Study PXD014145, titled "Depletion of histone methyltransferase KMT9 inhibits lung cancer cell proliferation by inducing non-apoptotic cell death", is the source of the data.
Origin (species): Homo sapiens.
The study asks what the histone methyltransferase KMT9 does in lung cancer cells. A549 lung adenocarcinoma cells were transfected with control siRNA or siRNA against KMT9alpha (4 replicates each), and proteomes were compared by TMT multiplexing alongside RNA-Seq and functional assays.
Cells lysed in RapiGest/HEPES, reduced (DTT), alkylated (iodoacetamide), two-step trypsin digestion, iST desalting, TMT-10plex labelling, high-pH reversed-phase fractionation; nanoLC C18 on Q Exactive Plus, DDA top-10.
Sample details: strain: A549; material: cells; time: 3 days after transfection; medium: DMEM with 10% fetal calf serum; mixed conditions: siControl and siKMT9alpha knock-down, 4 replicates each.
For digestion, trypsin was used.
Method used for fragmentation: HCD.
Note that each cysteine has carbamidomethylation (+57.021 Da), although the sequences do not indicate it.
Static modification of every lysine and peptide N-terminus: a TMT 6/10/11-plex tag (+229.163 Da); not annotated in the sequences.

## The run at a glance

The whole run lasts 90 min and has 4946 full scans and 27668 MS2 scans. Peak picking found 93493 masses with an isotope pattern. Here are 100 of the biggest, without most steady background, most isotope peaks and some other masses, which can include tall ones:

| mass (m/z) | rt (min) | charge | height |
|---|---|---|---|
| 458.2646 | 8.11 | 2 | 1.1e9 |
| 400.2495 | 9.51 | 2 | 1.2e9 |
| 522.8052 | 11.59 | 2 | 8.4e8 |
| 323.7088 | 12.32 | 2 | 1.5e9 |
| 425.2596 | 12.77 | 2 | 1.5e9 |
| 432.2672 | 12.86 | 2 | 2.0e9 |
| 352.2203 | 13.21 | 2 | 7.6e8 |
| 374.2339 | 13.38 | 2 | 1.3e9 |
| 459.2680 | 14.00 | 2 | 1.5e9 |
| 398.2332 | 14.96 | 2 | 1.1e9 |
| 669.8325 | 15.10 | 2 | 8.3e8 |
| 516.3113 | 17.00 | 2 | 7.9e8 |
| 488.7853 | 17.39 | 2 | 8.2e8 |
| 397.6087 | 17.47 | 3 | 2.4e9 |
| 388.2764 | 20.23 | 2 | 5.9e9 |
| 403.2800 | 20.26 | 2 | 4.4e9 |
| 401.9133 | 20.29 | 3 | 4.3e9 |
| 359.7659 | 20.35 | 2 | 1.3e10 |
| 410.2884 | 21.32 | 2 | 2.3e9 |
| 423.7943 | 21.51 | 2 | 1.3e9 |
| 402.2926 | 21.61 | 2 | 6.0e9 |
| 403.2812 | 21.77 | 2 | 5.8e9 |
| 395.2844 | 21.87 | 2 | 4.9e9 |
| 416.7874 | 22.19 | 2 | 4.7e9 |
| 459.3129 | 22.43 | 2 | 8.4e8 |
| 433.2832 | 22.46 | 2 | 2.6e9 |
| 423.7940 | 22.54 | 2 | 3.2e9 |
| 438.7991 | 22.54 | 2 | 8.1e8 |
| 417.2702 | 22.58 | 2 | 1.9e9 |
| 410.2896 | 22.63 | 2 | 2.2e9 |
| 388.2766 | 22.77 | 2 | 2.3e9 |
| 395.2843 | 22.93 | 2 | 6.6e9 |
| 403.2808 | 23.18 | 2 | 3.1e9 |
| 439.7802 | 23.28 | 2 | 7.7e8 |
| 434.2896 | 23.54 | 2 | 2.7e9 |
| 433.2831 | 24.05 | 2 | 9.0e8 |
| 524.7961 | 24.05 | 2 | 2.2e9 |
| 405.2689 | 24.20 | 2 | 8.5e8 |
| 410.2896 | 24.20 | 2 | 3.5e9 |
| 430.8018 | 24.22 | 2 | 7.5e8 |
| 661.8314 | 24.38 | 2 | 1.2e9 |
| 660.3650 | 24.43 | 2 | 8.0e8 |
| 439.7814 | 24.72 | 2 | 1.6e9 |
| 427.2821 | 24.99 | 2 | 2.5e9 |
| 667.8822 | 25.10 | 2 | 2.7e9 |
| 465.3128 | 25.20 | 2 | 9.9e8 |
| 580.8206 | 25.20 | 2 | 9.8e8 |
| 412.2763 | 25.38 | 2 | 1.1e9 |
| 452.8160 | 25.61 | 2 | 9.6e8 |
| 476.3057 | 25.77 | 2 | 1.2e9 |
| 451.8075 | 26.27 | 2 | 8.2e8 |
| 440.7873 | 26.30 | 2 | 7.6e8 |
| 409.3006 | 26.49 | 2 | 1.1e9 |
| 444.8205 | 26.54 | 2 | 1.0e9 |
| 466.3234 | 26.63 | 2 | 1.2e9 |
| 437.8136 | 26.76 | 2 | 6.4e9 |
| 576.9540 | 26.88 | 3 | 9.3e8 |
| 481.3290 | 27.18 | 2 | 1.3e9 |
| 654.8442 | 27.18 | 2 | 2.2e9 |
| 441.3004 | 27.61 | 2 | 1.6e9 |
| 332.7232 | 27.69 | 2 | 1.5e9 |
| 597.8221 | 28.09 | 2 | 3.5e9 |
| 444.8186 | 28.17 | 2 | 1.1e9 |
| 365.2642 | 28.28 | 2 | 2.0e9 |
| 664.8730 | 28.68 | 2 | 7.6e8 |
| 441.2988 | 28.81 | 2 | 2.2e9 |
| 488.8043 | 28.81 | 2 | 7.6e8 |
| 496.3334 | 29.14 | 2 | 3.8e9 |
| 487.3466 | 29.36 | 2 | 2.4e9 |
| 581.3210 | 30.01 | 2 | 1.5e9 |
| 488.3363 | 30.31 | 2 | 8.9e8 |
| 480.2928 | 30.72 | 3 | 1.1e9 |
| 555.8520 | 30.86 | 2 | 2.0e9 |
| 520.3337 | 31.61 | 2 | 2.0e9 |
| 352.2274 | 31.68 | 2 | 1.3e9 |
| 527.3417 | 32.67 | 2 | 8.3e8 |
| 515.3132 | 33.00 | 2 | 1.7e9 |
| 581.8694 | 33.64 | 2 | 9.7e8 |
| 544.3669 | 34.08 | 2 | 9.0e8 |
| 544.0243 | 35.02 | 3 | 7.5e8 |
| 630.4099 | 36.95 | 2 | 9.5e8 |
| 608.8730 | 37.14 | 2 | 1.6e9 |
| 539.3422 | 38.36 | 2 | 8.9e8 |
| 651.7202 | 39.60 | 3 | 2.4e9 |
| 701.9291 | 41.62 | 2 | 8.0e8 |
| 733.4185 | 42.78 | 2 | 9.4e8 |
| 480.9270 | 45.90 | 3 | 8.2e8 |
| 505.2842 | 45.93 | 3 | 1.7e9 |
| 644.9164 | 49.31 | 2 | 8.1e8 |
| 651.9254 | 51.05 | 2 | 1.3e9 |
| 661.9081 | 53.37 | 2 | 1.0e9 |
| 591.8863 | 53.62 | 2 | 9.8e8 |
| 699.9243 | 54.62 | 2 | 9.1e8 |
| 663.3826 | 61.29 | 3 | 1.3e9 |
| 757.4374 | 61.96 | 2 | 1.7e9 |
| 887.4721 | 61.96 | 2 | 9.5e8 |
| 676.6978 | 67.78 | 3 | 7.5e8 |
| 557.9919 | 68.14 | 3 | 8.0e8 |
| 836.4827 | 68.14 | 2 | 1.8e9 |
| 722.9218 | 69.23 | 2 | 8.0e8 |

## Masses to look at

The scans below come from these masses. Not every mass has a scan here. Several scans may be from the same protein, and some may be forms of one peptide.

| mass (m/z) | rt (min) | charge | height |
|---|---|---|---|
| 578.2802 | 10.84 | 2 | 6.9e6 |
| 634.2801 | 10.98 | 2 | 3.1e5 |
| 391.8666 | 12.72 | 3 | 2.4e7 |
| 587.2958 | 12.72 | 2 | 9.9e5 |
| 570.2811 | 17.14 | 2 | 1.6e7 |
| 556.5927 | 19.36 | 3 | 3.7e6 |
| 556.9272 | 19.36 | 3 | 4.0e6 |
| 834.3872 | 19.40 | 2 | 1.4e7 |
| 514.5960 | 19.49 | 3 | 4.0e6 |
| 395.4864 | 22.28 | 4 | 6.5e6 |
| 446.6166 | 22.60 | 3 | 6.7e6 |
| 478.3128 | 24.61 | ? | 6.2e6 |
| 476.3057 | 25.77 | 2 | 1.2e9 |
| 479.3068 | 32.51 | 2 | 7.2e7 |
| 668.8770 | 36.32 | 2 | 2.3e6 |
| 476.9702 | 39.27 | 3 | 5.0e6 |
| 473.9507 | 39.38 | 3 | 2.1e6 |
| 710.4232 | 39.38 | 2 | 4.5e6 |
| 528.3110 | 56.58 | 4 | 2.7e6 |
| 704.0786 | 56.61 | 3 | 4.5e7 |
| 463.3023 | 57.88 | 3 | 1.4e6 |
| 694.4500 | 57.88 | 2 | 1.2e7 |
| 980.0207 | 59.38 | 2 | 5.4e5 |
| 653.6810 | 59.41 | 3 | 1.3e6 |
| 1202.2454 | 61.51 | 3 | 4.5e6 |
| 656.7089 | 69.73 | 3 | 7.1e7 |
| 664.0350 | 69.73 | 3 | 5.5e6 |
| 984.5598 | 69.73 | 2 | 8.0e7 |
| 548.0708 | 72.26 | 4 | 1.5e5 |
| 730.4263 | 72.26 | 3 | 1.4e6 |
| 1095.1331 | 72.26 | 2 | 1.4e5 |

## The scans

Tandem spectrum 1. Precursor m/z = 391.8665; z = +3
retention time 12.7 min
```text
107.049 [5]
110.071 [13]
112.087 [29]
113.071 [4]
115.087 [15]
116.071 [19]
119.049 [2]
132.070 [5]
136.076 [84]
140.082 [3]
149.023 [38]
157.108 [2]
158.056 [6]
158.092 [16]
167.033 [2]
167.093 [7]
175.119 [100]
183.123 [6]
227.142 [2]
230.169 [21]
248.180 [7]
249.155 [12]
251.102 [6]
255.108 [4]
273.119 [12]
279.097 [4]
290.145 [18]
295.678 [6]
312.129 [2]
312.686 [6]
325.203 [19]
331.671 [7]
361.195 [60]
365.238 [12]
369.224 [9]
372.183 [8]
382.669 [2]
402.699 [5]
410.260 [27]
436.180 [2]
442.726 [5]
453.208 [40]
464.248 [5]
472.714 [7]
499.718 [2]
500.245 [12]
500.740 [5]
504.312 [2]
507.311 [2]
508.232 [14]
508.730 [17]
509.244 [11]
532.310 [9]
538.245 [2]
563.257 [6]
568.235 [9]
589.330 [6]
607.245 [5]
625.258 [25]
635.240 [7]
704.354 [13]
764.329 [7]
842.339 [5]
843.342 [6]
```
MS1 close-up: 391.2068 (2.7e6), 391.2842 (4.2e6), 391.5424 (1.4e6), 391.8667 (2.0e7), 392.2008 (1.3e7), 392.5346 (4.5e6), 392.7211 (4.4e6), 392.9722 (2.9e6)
Assignment: YRGDYDR (prob. 0.99)
Ion assignments:
175.119 → y1
290.145 → y2
453.208 → y3
568.235 → y4
625.258 → y5
361.195 → b4++
442.726 → b5++
500.245 → b6++
157.108 → y1-H2O
158.092 → y1-NH3
273.119 → y2-NH3
436.180 → y3-NH3
607.245 → y5-H2O
764.329 → y6-NH3
382.669 → y6-NH3++
532.310 → b2-NH3
589.330 → b3-NH3
704.354 → b4-NH3
365.238 → a1
251.102 → internal DY-CO
279.097 → internal DY
112.087 → R-NH3 immonium
136.076 → Y immonium
230.169 → intact tag

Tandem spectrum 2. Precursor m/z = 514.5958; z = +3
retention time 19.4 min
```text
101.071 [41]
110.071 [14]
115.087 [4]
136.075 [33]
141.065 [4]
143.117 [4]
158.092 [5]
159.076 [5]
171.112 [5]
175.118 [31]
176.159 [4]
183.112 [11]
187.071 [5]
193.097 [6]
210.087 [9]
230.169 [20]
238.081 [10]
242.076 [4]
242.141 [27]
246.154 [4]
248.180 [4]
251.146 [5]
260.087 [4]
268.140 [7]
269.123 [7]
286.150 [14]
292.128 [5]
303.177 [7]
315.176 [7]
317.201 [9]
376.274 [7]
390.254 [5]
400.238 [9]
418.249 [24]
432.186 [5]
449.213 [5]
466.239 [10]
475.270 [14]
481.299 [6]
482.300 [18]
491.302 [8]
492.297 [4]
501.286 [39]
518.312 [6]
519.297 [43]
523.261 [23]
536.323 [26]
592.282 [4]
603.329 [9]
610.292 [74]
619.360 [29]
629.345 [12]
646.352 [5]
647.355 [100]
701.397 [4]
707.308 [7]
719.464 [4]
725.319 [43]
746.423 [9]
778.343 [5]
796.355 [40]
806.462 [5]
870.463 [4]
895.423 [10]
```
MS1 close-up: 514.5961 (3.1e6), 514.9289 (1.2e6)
Assignment: STTQVADSGYQR (prob. 0.99)
Ion assignments:
175.118 → y1
303.177 → y2
466.239 → y3
523.261 → y4
610.292 → y5
725.319 → y6
796.355 → y7
895.423 → y8
317.201 → b1
418.249 → b2
519.297 → b3
647.355 → b4
746.423 → b5
158.092 → y1-NH3
286.150 → y2-NH3
449.213 → y3-NH3
592.282 → y5-H2O
707.308 → y6-H2O
778.343 → y7-H2O
400.238 → b2-H2O
501.286 → b3-H2O
629.345 → b4-H2O
390.254 → a2
491.302 → a3
619.360 → a4
143.117 → internal VA-CO
159.076 → internal AD-CO
171.112 → internal VA
187.071 → internal AD
242.076 → internal DSG-H2O
260.087 → internal DSG
292.128 → internal YQ
101.071 → Q immonium
136.075 → Y immonium
230.169 → intact tag

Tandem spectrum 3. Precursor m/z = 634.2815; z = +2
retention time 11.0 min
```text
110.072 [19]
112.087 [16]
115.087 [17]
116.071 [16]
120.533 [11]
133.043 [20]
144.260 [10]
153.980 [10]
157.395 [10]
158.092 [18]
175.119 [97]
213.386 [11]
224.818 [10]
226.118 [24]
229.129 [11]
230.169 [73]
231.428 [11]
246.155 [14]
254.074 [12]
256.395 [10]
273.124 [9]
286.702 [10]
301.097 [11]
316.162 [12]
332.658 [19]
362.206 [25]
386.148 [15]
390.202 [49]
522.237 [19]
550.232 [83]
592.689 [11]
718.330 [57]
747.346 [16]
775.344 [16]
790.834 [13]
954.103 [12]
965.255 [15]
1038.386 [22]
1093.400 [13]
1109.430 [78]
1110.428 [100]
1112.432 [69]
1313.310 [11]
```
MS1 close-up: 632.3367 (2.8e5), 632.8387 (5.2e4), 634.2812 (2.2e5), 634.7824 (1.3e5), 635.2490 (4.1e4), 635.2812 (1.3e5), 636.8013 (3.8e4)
Assignment: CCPQCSAR (prob. 0.98)
Ion assignments:
175.119 → y1
246.155 → y2
718.330 → y6
390.202 → b1
550.232 → b2
775.344 → b4
158.092 → y1-NH3
229.129 → y2-NH3
316.162 → y3-NH3
362.206 → a1
522.237 → a2
747.346 → a4
386.148 → internal CPQ
112.087 → R-NH3 immonium
133.043 → C(cam) immonium
230.169 → intact tag

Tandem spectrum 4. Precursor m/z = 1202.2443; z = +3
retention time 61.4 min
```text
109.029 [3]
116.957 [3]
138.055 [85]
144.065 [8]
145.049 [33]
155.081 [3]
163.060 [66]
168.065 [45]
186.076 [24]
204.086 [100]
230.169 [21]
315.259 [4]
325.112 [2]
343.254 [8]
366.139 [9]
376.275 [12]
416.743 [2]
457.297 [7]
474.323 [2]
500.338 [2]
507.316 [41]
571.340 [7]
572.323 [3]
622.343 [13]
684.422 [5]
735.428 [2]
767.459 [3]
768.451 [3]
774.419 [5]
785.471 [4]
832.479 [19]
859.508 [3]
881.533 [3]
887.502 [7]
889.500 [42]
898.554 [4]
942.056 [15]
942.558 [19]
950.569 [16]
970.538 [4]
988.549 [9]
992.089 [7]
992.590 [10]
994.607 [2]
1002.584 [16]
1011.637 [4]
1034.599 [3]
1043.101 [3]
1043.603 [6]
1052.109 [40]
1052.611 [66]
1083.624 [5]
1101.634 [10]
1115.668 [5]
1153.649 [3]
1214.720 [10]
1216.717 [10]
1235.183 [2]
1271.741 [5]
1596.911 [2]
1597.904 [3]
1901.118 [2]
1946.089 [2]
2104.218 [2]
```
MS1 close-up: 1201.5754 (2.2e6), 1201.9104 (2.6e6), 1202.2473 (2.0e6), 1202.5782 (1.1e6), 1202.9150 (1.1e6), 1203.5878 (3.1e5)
Assignment: LNN[+1702.5813]ITIIGPLDMK as its M+2 isotope (prob. 0.90)
Ion assignments:
376.275 → y1
507.316 → y2
622.343 → y3
735.428 → y4
832.479 → y5
416.743 → y5++
889.500 → y6
1002.584 → y7
1115.668 → y8
1216.717 → y9
343.254 → b1
457.297 → b2
571.340 → b3
684.422 → b4
785.471 → b5
898.554 → b6
1011.637 → b7
767.459 → b5-H2O
768.451 → b5-NH3
881.533 → b6-NH3
994.607 → b7-NH3
315.259 → a1
138.055 → oxonium HexNAc fragment
144.065 → oxonium HexNAc fragment
168.065 → oxonium HexNAc-2H2O
186.076 → oxonium HexNAc-H2O
204.086 → oxonium HexNAc
366.139 → oxonium HexHexNAc
950.569 → Y0++
1052.109 → Y1++
1153.649 → Y2++
155.081 → internal GP
230.169 → intact tag
1052.611 → Y1++ iso1

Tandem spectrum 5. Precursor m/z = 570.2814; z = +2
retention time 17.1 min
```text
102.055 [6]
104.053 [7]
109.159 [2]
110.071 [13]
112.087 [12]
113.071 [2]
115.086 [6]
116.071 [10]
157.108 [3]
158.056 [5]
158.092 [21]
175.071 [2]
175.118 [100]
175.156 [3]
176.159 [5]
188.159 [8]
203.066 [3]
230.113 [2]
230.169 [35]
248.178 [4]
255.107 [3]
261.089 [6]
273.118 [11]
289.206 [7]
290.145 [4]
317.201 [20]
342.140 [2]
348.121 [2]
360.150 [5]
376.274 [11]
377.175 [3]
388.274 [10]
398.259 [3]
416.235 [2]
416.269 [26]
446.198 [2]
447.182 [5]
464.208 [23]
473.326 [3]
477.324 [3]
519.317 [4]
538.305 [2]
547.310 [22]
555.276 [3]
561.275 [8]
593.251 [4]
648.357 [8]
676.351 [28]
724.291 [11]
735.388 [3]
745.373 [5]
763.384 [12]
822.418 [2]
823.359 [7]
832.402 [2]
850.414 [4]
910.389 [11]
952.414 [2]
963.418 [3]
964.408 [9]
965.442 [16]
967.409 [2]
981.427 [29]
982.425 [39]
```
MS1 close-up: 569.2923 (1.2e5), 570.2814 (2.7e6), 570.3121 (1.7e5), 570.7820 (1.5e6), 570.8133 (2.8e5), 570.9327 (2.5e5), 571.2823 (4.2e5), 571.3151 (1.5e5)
Assignment: SVMESSDR (prob. 0.99)
Ion assignments:
175.118 → y1
290.145 → y2
377.175 → y3
464.208 → y4
593.251 → y5
724.291 → y6
823.359 → y7
317.201 → b1
416.269 → b2
547.310 → b3
676.351 → b4
763.384 → b5
850.414 → b6
965.442 → b7
157.108 → y1-H2O
158.092 → y1-NH3
273.118 → y2-NH3
360.150 → y3-NH3
446.198 → y4-H2O
447.182 → y4-NH3
398.259 → b2-H2O
745.373 → b5-H2O
832.402 → b6-H2O
289.206 → a1
388.274 → a2
519.317 → a3
648.357 → a4
735.388 → a5
822.418 → a6
561.275 → p-H2O++
175.071 → internal SS
203.066 → internal SD
261.089 → internal ME
348.121 → internal MES
102.055 → E immonium
104.053 → M immonium
112.087 → R-NH3 immonium
230.169 → intact tag

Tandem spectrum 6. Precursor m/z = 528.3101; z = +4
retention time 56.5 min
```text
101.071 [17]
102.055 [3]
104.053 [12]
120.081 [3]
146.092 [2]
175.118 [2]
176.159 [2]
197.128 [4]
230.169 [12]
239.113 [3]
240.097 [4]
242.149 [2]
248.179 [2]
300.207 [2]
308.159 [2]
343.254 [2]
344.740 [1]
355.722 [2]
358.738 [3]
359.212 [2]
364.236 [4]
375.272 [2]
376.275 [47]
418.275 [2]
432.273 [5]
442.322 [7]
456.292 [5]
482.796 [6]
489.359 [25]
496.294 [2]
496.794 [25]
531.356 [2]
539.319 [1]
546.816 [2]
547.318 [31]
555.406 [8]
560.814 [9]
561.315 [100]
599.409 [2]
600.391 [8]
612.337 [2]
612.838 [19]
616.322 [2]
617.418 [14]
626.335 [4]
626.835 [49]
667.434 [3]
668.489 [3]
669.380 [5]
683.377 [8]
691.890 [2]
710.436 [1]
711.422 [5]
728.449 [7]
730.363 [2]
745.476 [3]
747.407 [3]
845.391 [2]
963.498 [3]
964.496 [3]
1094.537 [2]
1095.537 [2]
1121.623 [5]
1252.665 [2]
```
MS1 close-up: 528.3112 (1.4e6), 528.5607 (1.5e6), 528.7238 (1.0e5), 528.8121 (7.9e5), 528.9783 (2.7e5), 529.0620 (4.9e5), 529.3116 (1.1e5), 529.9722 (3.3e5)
Assignment: EKFEEMIQQIK (prob. 0.99)
Ion assignments:
376.275 → y1
489.359 → y2
617.418 → y3
745.476 → y4
359.212 → b1
358.738 → b2++
432.273 → b3++
496.794 → b4++
1121.623 → b5
561.315 → b5++
1252.665 → b6
626.835 → b6++
683.377 → b7++
747.407 → b8++
599.409 → y3-H2O
600.391 → y3-NH3
728.449 → y4-NH3
242.149 → internal IQ
101.071 → Q immonium
102.055 → E immonium
104.053 → M immonium
120.081 → F immonium
230.169 → intact tag

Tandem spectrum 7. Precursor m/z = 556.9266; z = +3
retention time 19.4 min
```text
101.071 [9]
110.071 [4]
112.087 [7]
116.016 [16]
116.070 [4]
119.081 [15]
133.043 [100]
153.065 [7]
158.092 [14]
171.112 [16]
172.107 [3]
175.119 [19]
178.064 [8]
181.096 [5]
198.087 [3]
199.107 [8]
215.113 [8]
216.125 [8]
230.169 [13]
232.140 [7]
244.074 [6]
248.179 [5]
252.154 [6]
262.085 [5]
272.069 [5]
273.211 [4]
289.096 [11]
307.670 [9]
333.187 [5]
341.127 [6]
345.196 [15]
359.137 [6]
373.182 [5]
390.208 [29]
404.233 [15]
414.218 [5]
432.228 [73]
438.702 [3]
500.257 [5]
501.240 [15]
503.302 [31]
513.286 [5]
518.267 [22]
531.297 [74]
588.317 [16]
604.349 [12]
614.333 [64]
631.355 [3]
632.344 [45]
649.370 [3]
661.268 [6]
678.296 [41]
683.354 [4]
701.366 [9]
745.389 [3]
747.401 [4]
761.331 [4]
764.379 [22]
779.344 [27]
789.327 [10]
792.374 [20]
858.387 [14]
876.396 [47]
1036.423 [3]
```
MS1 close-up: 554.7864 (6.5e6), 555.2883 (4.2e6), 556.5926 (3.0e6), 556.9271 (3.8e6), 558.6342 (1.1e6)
Assignment: DSVTCPTCQGTGR as its M+1 isotope (prob. 0.99)
Ion assignments:
175.119 → y1
232.140 → y2
333.187 → y3
390.208 → y4
518.267 → y5
678.296 → y6
779.344 → y7
876.396 → y8
438.702 → y8++
1036.423 → y9
345.196 → b1
432.228 → b2
531.297 → b3
632.344 → b4
792.374 → b5
158.092 → y1-NH3
215.113 → y2-NH3
373.182 → y4-NH3
500.257 → y5-H2O
501.240 → y5-NH3
661.268 → y6-NH3
761.331 → y7-H2O
858.387 → y8-H2O
414.218 → b2-H2O
513.286 → b3-H2O
614.333 → b4-H2O
404.233 → a2
503.302 → a3
604.349 → a4
764.379 → a5
171.112 → internal PT-CO
181.096 → internal PT-H2O
199.107 → internal PT
244.074 → internal TC-H2O
262.085 → internal TC
289.096 → internal CQ
341.127 → internal TCP-H2O
359.137 → internal TCP
101.071 → Q immonium
112.087 → R-NH3 immonium
133.043 → C(cam) immonium
230.169 → intact tag

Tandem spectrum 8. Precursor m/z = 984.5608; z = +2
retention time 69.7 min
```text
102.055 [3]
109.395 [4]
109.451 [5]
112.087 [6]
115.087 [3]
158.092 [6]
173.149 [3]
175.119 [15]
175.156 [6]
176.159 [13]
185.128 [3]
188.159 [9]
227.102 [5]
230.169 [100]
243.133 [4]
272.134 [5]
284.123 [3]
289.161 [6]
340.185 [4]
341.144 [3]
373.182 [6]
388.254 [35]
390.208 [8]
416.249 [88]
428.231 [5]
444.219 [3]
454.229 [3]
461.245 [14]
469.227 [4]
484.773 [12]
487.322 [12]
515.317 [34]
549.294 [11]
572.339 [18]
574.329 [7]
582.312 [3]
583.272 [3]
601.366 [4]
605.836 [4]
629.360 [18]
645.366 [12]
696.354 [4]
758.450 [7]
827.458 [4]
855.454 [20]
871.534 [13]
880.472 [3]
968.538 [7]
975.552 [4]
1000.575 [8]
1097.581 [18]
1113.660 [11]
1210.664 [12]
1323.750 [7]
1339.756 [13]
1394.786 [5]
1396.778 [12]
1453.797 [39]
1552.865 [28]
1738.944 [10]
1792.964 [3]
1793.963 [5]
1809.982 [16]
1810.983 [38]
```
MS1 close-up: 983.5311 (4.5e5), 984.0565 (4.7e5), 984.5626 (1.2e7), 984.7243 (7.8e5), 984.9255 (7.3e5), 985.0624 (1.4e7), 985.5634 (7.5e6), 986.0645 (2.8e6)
Assignment: WVGGPEIELIAIATGGR (prob. 0.99)
Ion assignments:
175.119 → y1
289.161 → y3
390.208 → y4
461.245 → y5
574.329 → y6
645.366 → y7
758.450 → y8
871.534 → y9
1000.575 → y10
1113.660 → y11
1339.756 → y13
1396.778 → y14
1453.797 → y15
1552.865 → y16
416.249 → b1
515.317 → b2
572.339 → b3
629.360 → b4
855.454 → b6
968.538 → b7
1097.581 → b8
1210.664 → b9
1323.750 → b10
1394.786 → b11
158.092 → y1-NH3
272.134 → y3-NH3
373.182 → y4-NH3
444.219 → y5-NH3
388.254 → a1
487.322 → a2
601.366 → a4
827.458 → a6
975.552 → p-H2O++
185.128 → internal IA
227.102 → internal PE
243.133 → internal EI
284.123 → internal GPE
340.185 → internal PEI
341.144 → internal GGPE
469.227 → internal PEIE
582.312 → internal PEIEL
102.055 → E immonium
112.087 → R-NH3 immonium
230.169 → intact tag

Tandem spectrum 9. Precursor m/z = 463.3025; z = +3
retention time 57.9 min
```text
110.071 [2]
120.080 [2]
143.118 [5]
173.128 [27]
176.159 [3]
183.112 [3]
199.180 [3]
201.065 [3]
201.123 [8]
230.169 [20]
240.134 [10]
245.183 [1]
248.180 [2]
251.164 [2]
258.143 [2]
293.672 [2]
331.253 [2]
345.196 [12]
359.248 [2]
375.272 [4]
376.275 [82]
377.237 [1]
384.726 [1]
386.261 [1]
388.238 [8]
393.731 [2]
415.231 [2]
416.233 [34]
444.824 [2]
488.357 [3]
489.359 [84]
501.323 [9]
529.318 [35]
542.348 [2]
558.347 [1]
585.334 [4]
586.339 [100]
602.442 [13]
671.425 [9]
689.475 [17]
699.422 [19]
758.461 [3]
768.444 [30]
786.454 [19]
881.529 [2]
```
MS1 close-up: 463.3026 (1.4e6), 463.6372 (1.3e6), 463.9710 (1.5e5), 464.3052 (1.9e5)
Assignment: DAIGISLLK (prob. 0.99)
Ion assignments:
376.275 → y1
489.359 → y2
245.183 → y2++
602.442 → y3
689.475 → y4
345.196 → b1
416.233 → b2
529.318 → b3
586.339 → b4
699.422 → b5
786.454 → b6
359.248 → y1-NH3
768.444 → b6-H2O
881.529 → b7-H2O
388.238 → a2
501.323 → a3
558.347 → a4
671.425 → a5
758.461 → a6
173.128 → internal IS-CO
183.112 → internal IS-H2O
201.123 → internal IS
240.134 → internal GIS-H2O
258.143 → internal GIS
230.169 → intact tag

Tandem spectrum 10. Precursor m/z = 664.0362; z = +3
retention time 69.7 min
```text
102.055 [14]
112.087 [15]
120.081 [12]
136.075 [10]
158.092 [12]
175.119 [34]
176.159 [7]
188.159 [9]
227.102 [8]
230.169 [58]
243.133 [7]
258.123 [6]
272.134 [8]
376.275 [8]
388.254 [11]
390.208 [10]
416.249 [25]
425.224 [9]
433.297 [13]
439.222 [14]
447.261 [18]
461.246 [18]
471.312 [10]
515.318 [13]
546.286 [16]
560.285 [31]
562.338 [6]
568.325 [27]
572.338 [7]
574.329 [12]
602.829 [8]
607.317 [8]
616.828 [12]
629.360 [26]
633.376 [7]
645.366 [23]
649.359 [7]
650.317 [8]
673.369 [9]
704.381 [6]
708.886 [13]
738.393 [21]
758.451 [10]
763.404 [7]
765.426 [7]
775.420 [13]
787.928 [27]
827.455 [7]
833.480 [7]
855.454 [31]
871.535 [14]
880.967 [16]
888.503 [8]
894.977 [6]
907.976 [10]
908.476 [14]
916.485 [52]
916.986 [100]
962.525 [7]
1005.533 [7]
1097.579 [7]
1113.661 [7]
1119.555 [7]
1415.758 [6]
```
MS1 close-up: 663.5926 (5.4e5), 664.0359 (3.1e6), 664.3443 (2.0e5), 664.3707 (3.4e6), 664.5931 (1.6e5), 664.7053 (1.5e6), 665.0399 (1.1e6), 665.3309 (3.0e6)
Against scan 8, this peptide measures about 21.98 Da heavier. The peaks in common include scan 8's b6, y1, y4, y5, y6, y7, y8 and y9. Shifted by that mass: that scan's b8 to 1119.555.
Assignment: WVGGPEIELIAIATGGR + a sodium ion in place of a proton (+21.982 Da) (site open) (prob. 0.90)
Ion assignments:
175.119 → y1
390.208 → y4
461.246 → y5
574.329 → y6
645.366 → y7
758.451 → y8
871.535 → y9
568.325 → y11++
738.393 → y15++
787.928 → y16++
416.249 → b1
515.318 → b2
572.338 → b3
629.360 → b4
855.454 → b6
1119.555 → b8
158.092 → y1-NH3
272.134 → y3-NH3
1005.533 → y10-NH3
388.254 → a1
827.455 → a6
102.055 → E immonium
112.087 → R-NH3 immonium
230.169 → intact tag

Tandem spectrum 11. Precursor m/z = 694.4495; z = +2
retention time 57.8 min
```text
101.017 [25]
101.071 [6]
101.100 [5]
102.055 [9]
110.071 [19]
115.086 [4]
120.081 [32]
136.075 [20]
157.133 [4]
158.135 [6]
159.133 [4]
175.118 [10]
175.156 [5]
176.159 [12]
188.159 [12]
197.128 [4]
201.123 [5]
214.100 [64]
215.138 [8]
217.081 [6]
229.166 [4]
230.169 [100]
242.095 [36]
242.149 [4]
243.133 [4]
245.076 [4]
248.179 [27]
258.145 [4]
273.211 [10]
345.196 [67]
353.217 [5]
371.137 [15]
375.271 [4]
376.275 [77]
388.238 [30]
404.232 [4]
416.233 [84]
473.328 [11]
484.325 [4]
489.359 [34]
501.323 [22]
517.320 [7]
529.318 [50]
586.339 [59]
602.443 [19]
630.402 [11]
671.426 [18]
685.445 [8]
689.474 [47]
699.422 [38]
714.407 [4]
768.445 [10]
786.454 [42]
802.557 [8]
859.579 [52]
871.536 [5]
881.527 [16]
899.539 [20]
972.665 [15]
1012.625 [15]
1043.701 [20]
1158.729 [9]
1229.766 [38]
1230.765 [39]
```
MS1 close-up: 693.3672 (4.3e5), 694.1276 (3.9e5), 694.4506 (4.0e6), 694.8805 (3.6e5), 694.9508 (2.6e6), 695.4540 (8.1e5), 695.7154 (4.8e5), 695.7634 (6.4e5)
The same neutral mass as scan 9, in a different charge state and at about the same time. The peaks in common include that scan's b3, b4, b5, b6, y1, y2, y3 and y4.
Assignment: DAIGISLLK (prob. 0.99)
Ion assignments:
376.275 → y1
489.359 → y2
602.443 → y3
689.474 → y4
802.557 → y5
859.579 → y6
972.665 → y7
1043.701 → y8
345.196 → b1
416.233 → b2
529.318 → b3
586.339 → b4
699.422 → b5
786.454 → b6
899.539 → b7
1012.625 → b8
768.445 → b6-H2O
881.527 → b7-H2O
388.238 → a2
501.323 → a3
671.426 → a5
685.445 → p-H2O++
201.123 → internal IS
242.149 → internal AIG
258.145 → internal GIS
230.169 → intact tag

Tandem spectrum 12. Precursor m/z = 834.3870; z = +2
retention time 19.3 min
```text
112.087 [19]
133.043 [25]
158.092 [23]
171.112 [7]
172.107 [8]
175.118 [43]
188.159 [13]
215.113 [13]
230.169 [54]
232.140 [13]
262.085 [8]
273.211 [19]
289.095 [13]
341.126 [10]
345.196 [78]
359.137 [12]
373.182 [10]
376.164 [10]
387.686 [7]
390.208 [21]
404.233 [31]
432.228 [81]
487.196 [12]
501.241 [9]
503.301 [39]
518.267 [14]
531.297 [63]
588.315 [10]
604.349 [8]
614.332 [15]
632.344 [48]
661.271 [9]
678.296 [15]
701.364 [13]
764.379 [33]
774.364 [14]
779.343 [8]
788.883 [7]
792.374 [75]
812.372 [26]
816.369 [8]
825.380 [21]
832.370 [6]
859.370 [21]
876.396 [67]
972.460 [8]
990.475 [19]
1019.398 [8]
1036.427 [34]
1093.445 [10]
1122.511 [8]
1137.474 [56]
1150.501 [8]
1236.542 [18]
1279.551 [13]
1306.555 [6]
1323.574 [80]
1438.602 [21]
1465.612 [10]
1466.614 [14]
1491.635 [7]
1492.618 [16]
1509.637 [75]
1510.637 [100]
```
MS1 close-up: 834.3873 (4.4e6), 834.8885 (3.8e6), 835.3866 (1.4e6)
Assignment: DSVTCPTCQGTGR (prob. 0.99)
Ion assignments:
175.118 → y1
232.140 → y2
390.208 → y4
518.267 → y5
678.296 → y6
779.343 → y7
876.396 → y8
1036.427 → y9
1137.474 → y10
1236.542 → y11
1323.574 → y12
345.196 → b1
432.228 → b2
531.297 → b3
632.344 → b4
792.374 → b5
990.475 → b7
1150.501 → b8
158.092 → y1-NH3
215.113 → y2-NH3
373.182 → y4-NH3
501.241 → y5-NH3
661.271 → y6-NH3
859.370 → y8-NH3
1019.398 → y9-NH3
1306.555 → y12-NH3
614.332 → b4-H2O
774.364 → b5-H2O
972.460 → b7-H2O
404.233 → a2
503.301 → a3
604.349 → a4
764.379 → a5
1122.511 → a8
825.380 → p-H2O++
262.085 → internal TC
289.095 → internal CQ
341.126 → internal TCP-H2O
359.137 → internal TCP
487.196 → internal PTCQ
112.087 → R-NH3 immonium
133.043 → C(cam) immonium
230.169 → intact tag

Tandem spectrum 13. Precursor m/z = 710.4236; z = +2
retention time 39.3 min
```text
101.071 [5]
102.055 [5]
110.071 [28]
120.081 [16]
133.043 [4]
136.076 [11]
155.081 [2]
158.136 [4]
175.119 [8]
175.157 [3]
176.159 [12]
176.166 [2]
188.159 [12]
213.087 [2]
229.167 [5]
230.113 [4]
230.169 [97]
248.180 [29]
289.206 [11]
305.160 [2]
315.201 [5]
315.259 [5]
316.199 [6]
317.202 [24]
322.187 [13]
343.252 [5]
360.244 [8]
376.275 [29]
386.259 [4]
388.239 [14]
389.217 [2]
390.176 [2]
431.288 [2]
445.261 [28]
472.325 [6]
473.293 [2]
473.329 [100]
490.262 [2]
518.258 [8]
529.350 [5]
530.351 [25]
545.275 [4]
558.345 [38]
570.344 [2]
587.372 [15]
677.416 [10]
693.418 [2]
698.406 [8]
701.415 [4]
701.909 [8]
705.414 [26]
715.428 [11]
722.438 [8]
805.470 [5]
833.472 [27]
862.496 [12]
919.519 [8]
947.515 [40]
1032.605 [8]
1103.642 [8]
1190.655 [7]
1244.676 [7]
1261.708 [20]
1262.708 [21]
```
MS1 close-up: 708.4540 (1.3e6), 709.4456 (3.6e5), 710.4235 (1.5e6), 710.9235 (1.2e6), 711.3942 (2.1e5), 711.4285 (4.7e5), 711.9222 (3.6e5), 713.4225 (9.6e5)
Assignment: SAGLFQNPK (prob. 0.99)
Ion assignments:
376.275 → y1
473.329 → y2
587.372 → y3
715.428 → y4
862.496 → y5
1032.605 → y7
1103.642 → y8
317.202 → b1
388.239 → b2
445.261 → b3
558.345 → b4
705.414 → b5
833.472 → b6
947.515 → b7
570.344 → y3-NH3
698.406 → y4-NH3
289.206 → a1
360.244 → a2
530.351 → a4
677.416 → a5
919.519 → a7
701.415 → p-H2O++
701.909 → p-NH3++
389.217 → internal LFQ
390.176 → internal FQN
101.071 → Q immonium
120.081 → F immonium
230.169 → intact tag

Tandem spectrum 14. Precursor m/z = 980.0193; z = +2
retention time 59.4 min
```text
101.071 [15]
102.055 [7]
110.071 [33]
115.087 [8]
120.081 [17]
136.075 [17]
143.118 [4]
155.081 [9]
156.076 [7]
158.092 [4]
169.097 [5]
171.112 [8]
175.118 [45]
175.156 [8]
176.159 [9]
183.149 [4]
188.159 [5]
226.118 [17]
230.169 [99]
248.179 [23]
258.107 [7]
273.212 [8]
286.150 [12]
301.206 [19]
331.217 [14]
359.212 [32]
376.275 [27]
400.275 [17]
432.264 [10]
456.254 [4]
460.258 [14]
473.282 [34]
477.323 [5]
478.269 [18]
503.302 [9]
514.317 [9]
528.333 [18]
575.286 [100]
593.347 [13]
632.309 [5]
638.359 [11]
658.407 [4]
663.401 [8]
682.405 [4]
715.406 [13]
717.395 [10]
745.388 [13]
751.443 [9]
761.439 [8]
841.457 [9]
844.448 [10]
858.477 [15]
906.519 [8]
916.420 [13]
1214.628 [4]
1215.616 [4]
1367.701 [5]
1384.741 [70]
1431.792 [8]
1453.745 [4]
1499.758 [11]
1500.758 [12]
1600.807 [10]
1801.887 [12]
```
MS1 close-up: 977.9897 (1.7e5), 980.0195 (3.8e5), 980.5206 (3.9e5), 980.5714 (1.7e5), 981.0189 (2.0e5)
Assignment: ETN[+0.9840]GLLQEELEGLQR (prob. 0.99)
Ion assignments:
175.118 → y1
473.282 → y4
715.406 → y6
844.448 → y7
1214.628 → y10
1384.741 → y12
1499.758 → y13
1600.807 → y14
359.212 → b1
460.258 → b2
575.286 → b3
632.309 → b4
745.388 → b5
858.477 → b6
158.092 → y1-NH3
286.150 → y2-NH3
456.254 → y4-NH3
1367.701 → y12-NH3
841.457 → b6-NH3
331.217 → a1
432.264 → a2
717.395 → a5
143.118 → internal GL-CO
171.112 → internal GL
258.107 → internal QE
101.071 → Q immonium
102.055 → E immonium
230.169 → intact tag
1500.758 → y13 iso1

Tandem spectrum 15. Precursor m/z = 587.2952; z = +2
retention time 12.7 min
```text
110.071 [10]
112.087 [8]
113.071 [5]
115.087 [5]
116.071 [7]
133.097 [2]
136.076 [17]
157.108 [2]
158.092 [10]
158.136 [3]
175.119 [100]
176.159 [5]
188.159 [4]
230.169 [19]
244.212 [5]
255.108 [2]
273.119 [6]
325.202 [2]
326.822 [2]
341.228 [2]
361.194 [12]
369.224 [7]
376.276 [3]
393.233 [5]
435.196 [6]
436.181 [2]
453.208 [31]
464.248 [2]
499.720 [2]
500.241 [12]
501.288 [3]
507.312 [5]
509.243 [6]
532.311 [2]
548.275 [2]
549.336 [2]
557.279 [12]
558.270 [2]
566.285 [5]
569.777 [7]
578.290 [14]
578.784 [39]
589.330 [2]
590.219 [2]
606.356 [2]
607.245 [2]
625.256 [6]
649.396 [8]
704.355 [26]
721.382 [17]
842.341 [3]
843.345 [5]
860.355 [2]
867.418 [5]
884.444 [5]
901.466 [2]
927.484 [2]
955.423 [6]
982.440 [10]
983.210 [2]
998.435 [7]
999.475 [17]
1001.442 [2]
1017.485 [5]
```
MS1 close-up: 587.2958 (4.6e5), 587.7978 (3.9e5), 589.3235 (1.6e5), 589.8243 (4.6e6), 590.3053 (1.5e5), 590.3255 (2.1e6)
The same neutral mass as scan 1, in a different charge state and at about the same time. The peaks in common include that scan's b4++, b6++, y1, y3 and y5.
Assignment: YRGDYDR (prob. 0.99)
Ion assignments:
175.119 → y1
453.208 → y3
625.256 → y5
393.233 → b1
549.336 → b2
606.356 → b3
721.382 → b4
361.194 → b4++
884.444 → b5
999.475 → b6
500.241 → b6++
157.108 → y1-H2O
158.092 → y1-NH3
273.119 → y2-NH3
435.196 → y3-H2O
436.181 → y3-NH3
607.245 → y5-H2O
532.311 → b2-NH3
589.330 → b3-NH3
704.355 → b4-NH3
867.418 → b5-NH3
982.440 → b6-NH3
578.290 → p-H2O++
578.784 → p-NH3++
112.087 → R-NH3 immonium
136.076 → Y immonium
230.169 → intact tag

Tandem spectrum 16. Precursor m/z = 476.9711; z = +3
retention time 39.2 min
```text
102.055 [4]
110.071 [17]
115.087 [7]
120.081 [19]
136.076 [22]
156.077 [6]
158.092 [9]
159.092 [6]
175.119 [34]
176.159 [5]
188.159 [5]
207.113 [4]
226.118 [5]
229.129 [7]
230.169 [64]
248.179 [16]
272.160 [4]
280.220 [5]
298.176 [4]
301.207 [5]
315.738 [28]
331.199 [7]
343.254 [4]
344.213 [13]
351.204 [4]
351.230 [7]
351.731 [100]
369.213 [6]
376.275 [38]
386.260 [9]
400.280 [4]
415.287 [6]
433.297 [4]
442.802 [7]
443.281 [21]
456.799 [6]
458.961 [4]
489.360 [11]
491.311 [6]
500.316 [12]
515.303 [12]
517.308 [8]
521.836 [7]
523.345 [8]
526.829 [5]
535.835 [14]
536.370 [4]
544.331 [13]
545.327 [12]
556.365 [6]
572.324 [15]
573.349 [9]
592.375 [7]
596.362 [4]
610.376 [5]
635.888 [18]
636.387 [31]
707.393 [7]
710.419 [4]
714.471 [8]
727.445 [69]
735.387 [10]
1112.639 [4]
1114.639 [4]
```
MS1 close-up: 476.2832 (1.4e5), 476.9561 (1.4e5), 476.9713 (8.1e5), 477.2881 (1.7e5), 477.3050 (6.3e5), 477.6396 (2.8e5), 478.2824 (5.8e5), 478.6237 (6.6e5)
Assignment: KDPLSALAR (prob. 0.99)
Ion assignments:
175.119 → y1
517.308 → y5
727.445 → y7
351.731 → b2++
456.799 → b4++
500.316 → b5++
535.835 → b6++
592.375 → b7++
158.092 → y1-NH3
229.129 → y2-NH3
710.419 → y7-NH3
491.311 → b5-H2O++
526.829 → b6-H2O++
272.160 → internal LSA
298.176 → internal PLS
369.213 → internal PLSA
230.169 → intact tag

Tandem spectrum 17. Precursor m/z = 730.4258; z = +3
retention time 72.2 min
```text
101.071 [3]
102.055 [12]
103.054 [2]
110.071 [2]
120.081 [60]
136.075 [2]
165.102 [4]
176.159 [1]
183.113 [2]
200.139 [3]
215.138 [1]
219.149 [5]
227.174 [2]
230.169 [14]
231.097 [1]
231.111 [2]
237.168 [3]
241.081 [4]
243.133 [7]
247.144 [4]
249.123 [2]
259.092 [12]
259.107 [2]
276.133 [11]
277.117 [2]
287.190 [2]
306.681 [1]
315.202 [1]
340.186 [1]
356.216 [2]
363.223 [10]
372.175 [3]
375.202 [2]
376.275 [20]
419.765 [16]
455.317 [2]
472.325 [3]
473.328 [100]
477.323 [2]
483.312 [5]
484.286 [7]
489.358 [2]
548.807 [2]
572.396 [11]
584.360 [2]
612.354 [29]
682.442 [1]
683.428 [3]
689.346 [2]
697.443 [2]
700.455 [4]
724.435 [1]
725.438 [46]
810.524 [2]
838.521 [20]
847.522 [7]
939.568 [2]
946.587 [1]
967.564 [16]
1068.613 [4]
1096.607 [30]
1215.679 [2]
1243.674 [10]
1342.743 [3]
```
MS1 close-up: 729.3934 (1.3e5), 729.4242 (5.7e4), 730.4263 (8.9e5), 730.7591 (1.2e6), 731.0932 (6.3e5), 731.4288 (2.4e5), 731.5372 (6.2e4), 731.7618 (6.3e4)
Assignment: GPVELLEEFVFQVPK (prob. 0.99)
Ion assignments:
376.275 → y1
473.328 → y2
237.168 → y2++
572.396 → y3
700.455 → y4
847.522 → y5
946.587 → y6
287.190 → b1
483.312 → b3
612.354 → b4
725.438 → b5
838.521 → b6
967.564 → b7
1096.607 → b8
1243.674 → b9
1342.743 → b10
682.442 → y4-H2O
683.428 → y4-NH3
455.317 → a3
584.360 → a4
697.443 → a5
810.524 → a6
939.568 → a7
1068.613 → a8
1215.679 → a9
215.138 → internal EL-CO
219.149 → internal FV-CO
227.174 → internal LL
231.097 → internal EE-CO
241.081 → internal EE-H2O
243.133 → internal EL
247.144 → internal FV
249.123 → internal EF-CO
259.092 → internal EE
259.107 → internal EF-H2O
276.133 → internal FQ
277.117 → internal EF
356.216 → internal ELL
372.175 → internal LEE
375.202 → internal VFQ
101.071 → Q immonium
102.055 → E immonium
120.081 → F immonium
230.169 → intact tag

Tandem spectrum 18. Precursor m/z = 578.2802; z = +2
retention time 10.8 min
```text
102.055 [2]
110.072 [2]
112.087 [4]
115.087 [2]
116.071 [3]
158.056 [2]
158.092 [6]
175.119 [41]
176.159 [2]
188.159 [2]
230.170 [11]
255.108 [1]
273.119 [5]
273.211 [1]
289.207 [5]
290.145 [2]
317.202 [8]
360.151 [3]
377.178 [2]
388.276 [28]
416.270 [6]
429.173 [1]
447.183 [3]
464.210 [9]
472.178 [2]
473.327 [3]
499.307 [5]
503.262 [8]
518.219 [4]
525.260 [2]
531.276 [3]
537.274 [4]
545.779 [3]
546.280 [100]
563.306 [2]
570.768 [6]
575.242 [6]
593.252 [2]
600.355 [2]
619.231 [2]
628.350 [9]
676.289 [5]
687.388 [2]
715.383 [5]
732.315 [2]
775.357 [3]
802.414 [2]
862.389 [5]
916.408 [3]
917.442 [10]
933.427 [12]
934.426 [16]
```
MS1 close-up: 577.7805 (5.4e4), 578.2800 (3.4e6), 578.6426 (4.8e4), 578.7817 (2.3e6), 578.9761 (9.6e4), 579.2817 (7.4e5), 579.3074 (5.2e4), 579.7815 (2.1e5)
Against scan 5, this peptide measures about 16.00 Da heavier. Shared peaks include that scan's b1, b2, y1, y2, y3, y4 and y5. Moved by the same mass: that scan's b3 to 563.306.
Assignment: SVM[+15.9949]ESSDR (prob. 0.99)
Ion assignments:
175.119 → y1
290.145 → y2
377.178 → y3
464.210 → y4
593.252 → y5
317.202 → b1
416.270 → b2
563.306 → b3
158.092 → y1-NH3
273.119 → y2-NH3
360.151 → y3-NH3
447.183 → y4-NH3
575.242 → y5-H2O
676.289 → y6-CH4SO
775.357 → y7-CH4SO
499.307 → b3-CH4SO
628.350 → b4-CH4SO
715.383 → b5-CH4SO
802.414 → b6-CH4SO
917.442 → b7-CH4SO
289.207 → a1
388.276 → a2
546.280 → p-CH4SO++
102.055 → E immonium
112.087 → R-NH3 immonium
230.170 → intact tag

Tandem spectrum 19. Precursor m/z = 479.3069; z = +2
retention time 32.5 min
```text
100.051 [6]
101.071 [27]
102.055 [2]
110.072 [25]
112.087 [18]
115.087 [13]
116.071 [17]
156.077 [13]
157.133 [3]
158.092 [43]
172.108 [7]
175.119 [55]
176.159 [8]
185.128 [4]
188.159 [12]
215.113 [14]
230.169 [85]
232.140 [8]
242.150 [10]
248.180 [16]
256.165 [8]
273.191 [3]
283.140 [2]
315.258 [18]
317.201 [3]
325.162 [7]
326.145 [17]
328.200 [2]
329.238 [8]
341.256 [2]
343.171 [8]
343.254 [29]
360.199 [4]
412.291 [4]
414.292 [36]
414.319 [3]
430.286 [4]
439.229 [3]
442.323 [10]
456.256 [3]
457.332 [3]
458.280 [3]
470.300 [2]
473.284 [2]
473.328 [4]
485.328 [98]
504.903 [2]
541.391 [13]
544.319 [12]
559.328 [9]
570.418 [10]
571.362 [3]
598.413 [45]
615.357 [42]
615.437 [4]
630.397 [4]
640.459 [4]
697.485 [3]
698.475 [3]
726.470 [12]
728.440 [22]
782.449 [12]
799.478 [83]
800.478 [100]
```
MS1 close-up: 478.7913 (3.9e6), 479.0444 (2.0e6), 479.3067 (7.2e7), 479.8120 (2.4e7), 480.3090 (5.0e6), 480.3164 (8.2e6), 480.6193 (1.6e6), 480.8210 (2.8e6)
Assignment: LAALQGR (prob. 0.99)
Ion assignments:
175.119 → y1
232.140 → y2
360.199 → y3
473.284 → y4
544.319 → y5
615.357 → y6
343.254 → b1
414.292 → b2
485.328 → b3
598.413 → b4
726.470 → b5
158.092 → y1-NH3
215.113 → y2-NH3
343.171 → y3-NH3
456.256 → y4-NH3
315.258 → a1
457.332 → a3
570.418 → a4
698.475 → a5
470.300 → p-H2O++
157.133 → internal AL-CO
185.128 → internal AL
242.150 → internal LQ
256.165 → internal AAL
101.071 → Q immonium
112.087 → R-NH3 immonium
230.169 → intact tag
Looks chimeric with: VIVVGSR, 2+, precursor 479.82. Ions: b2 442.323, b3 541.391, y6 630.397, b4 640.459, b5 697.485

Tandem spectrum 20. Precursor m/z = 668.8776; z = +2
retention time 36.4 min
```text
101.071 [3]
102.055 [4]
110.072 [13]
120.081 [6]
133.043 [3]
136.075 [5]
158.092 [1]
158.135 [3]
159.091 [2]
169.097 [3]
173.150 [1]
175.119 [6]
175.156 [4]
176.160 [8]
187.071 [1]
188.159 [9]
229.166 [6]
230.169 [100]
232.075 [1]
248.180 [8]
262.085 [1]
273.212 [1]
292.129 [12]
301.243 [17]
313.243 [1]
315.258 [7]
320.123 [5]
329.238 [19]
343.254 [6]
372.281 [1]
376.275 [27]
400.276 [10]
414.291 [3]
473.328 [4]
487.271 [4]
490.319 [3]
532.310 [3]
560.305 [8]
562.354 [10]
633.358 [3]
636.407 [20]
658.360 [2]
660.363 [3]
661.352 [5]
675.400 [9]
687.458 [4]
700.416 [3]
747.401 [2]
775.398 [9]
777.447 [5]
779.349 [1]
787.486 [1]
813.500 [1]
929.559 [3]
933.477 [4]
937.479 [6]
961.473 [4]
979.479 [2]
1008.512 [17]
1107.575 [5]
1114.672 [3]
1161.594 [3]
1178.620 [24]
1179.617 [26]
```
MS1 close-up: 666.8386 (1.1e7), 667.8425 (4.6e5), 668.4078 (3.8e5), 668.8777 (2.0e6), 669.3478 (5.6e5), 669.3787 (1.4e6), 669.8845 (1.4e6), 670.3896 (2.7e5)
Assignment: VACTNWK (prob. 0.99)
Ion assignments:
376.275 → y1
562.354 → y2
777.447 → y4
937.479 → y5
1008.512 → y6
329.238 → b1
400.276 → b2
560.305 → b3
661.352 → b4
775.398 → b5
961.473 → b6
301.243 → a1
372.281 → a2
532.310 → a3
633.358 → a4
747.401 → a5
933.477 → a6
660.363 → p-NH3++
133.043 → C(cam) immonium
159.091 → W immonium
230.169 → intact tag

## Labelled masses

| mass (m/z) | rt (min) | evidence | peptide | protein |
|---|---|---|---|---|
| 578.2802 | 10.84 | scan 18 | SVM[+15.9949]ESSDR | NUP35 |
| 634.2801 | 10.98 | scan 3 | CCPQCSAR | FRAS1 |
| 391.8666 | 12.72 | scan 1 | YRGDYDR | HNRNPUL2 |
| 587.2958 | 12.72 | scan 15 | YRGDYDR | HNRNPUL2 |
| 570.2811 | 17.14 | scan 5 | SVMESSDR | NUP35 |
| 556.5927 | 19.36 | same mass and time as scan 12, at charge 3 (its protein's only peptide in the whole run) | DSVTCPTCQGTGR | TMEM106B (rests on one peptide) |
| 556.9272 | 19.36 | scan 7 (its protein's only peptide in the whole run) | DSVTCPTCQGTGR as its M+1 isotope | TMEM106B (rests on one peptide) |
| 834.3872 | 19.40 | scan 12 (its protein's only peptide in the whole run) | DSVTCPTCQGTGR | TMEM106B (rests on one peptide) |
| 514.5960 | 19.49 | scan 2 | STTQVADSGYQR | EXOC4 |
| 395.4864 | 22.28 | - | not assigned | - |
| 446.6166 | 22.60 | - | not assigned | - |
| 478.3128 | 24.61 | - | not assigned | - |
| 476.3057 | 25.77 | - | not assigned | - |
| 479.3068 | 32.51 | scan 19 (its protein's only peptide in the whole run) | LAALQGR | CKAP4 (or a close relative) (rests on one peptide) |
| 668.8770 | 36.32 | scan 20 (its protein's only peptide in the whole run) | VACTNWK | CHST13 (or a close relative) (rests on one peptide) |
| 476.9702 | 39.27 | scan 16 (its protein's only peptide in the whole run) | KDPLSALAR | SPECC1L (rests on one peptide) |
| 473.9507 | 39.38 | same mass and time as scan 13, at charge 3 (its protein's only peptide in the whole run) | SAGLFQNPK | CCS (rests on one peptide) |
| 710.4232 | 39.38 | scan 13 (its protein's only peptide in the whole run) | SAGLFQNPK | CCS (rests on one peptide) |
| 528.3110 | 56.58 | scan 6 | EKFEEMIQQIK | CCT5 |
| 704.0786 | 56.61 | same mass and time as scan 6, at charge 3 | EKFEEMIQQIK | CCT5 |
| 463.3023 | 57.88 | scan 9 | DAIGISLLK | CMAS |
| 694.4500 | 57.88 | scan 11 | DAIGISLLK | CMAS |
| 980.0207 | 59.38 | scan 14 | ETN[+0.9840]GLLQEELEGLQR | MAD1L1 |
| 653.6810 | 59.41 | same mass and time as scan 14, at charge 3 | ETN[+0.9840]GLLQEELEGLQR | MAD1L1 |
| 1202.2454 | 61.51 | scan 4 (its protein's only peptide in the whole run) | LNN[+1702.5813]ITIIGPLDMK as its M+2 isotope | TMEM106B (rests on one peptide) |
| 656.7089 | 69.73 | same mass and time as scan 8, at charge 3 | WVGGPEIELIAIATGGR | CCT5 |
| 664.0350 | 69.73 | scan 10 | WVGGPEIELIAIATGGR with a sodium ion in place of a proton (+21.982 Da) (unlocalised) | CCT5 |
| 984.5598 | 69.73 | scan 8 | WVGGPEIELIAIATGGR | CCT5 |
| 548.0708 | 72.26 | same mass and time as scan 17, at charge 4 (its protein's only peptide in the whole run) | GPVELLEEFVFQVPK | INTS15 (rests on one peptide) |
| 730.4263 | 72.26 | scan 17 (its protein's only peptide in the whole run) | GPVELLEEFVFQVPK | INTS15 (rests on one peptide) |
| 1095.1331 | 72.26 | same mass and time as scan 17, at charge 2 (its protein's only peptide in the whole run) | GPVELLEEFVFQVPK | INTS15 (rests on one peptide) |

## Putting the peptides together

- Scans 4, 7 and 12: 2 peptides of Transmembrane protein 106B (TMEM106B, Q9NUM4). These scans cover residues 57-69 and 181-193 of its 274 residues.
- Scans 6, 8 and 10: 2 peptides of T-complex protein 1 subunit epsilon (CCT5, P48643). These scans cover residues 283-293 and 324-340 of its 541 residues.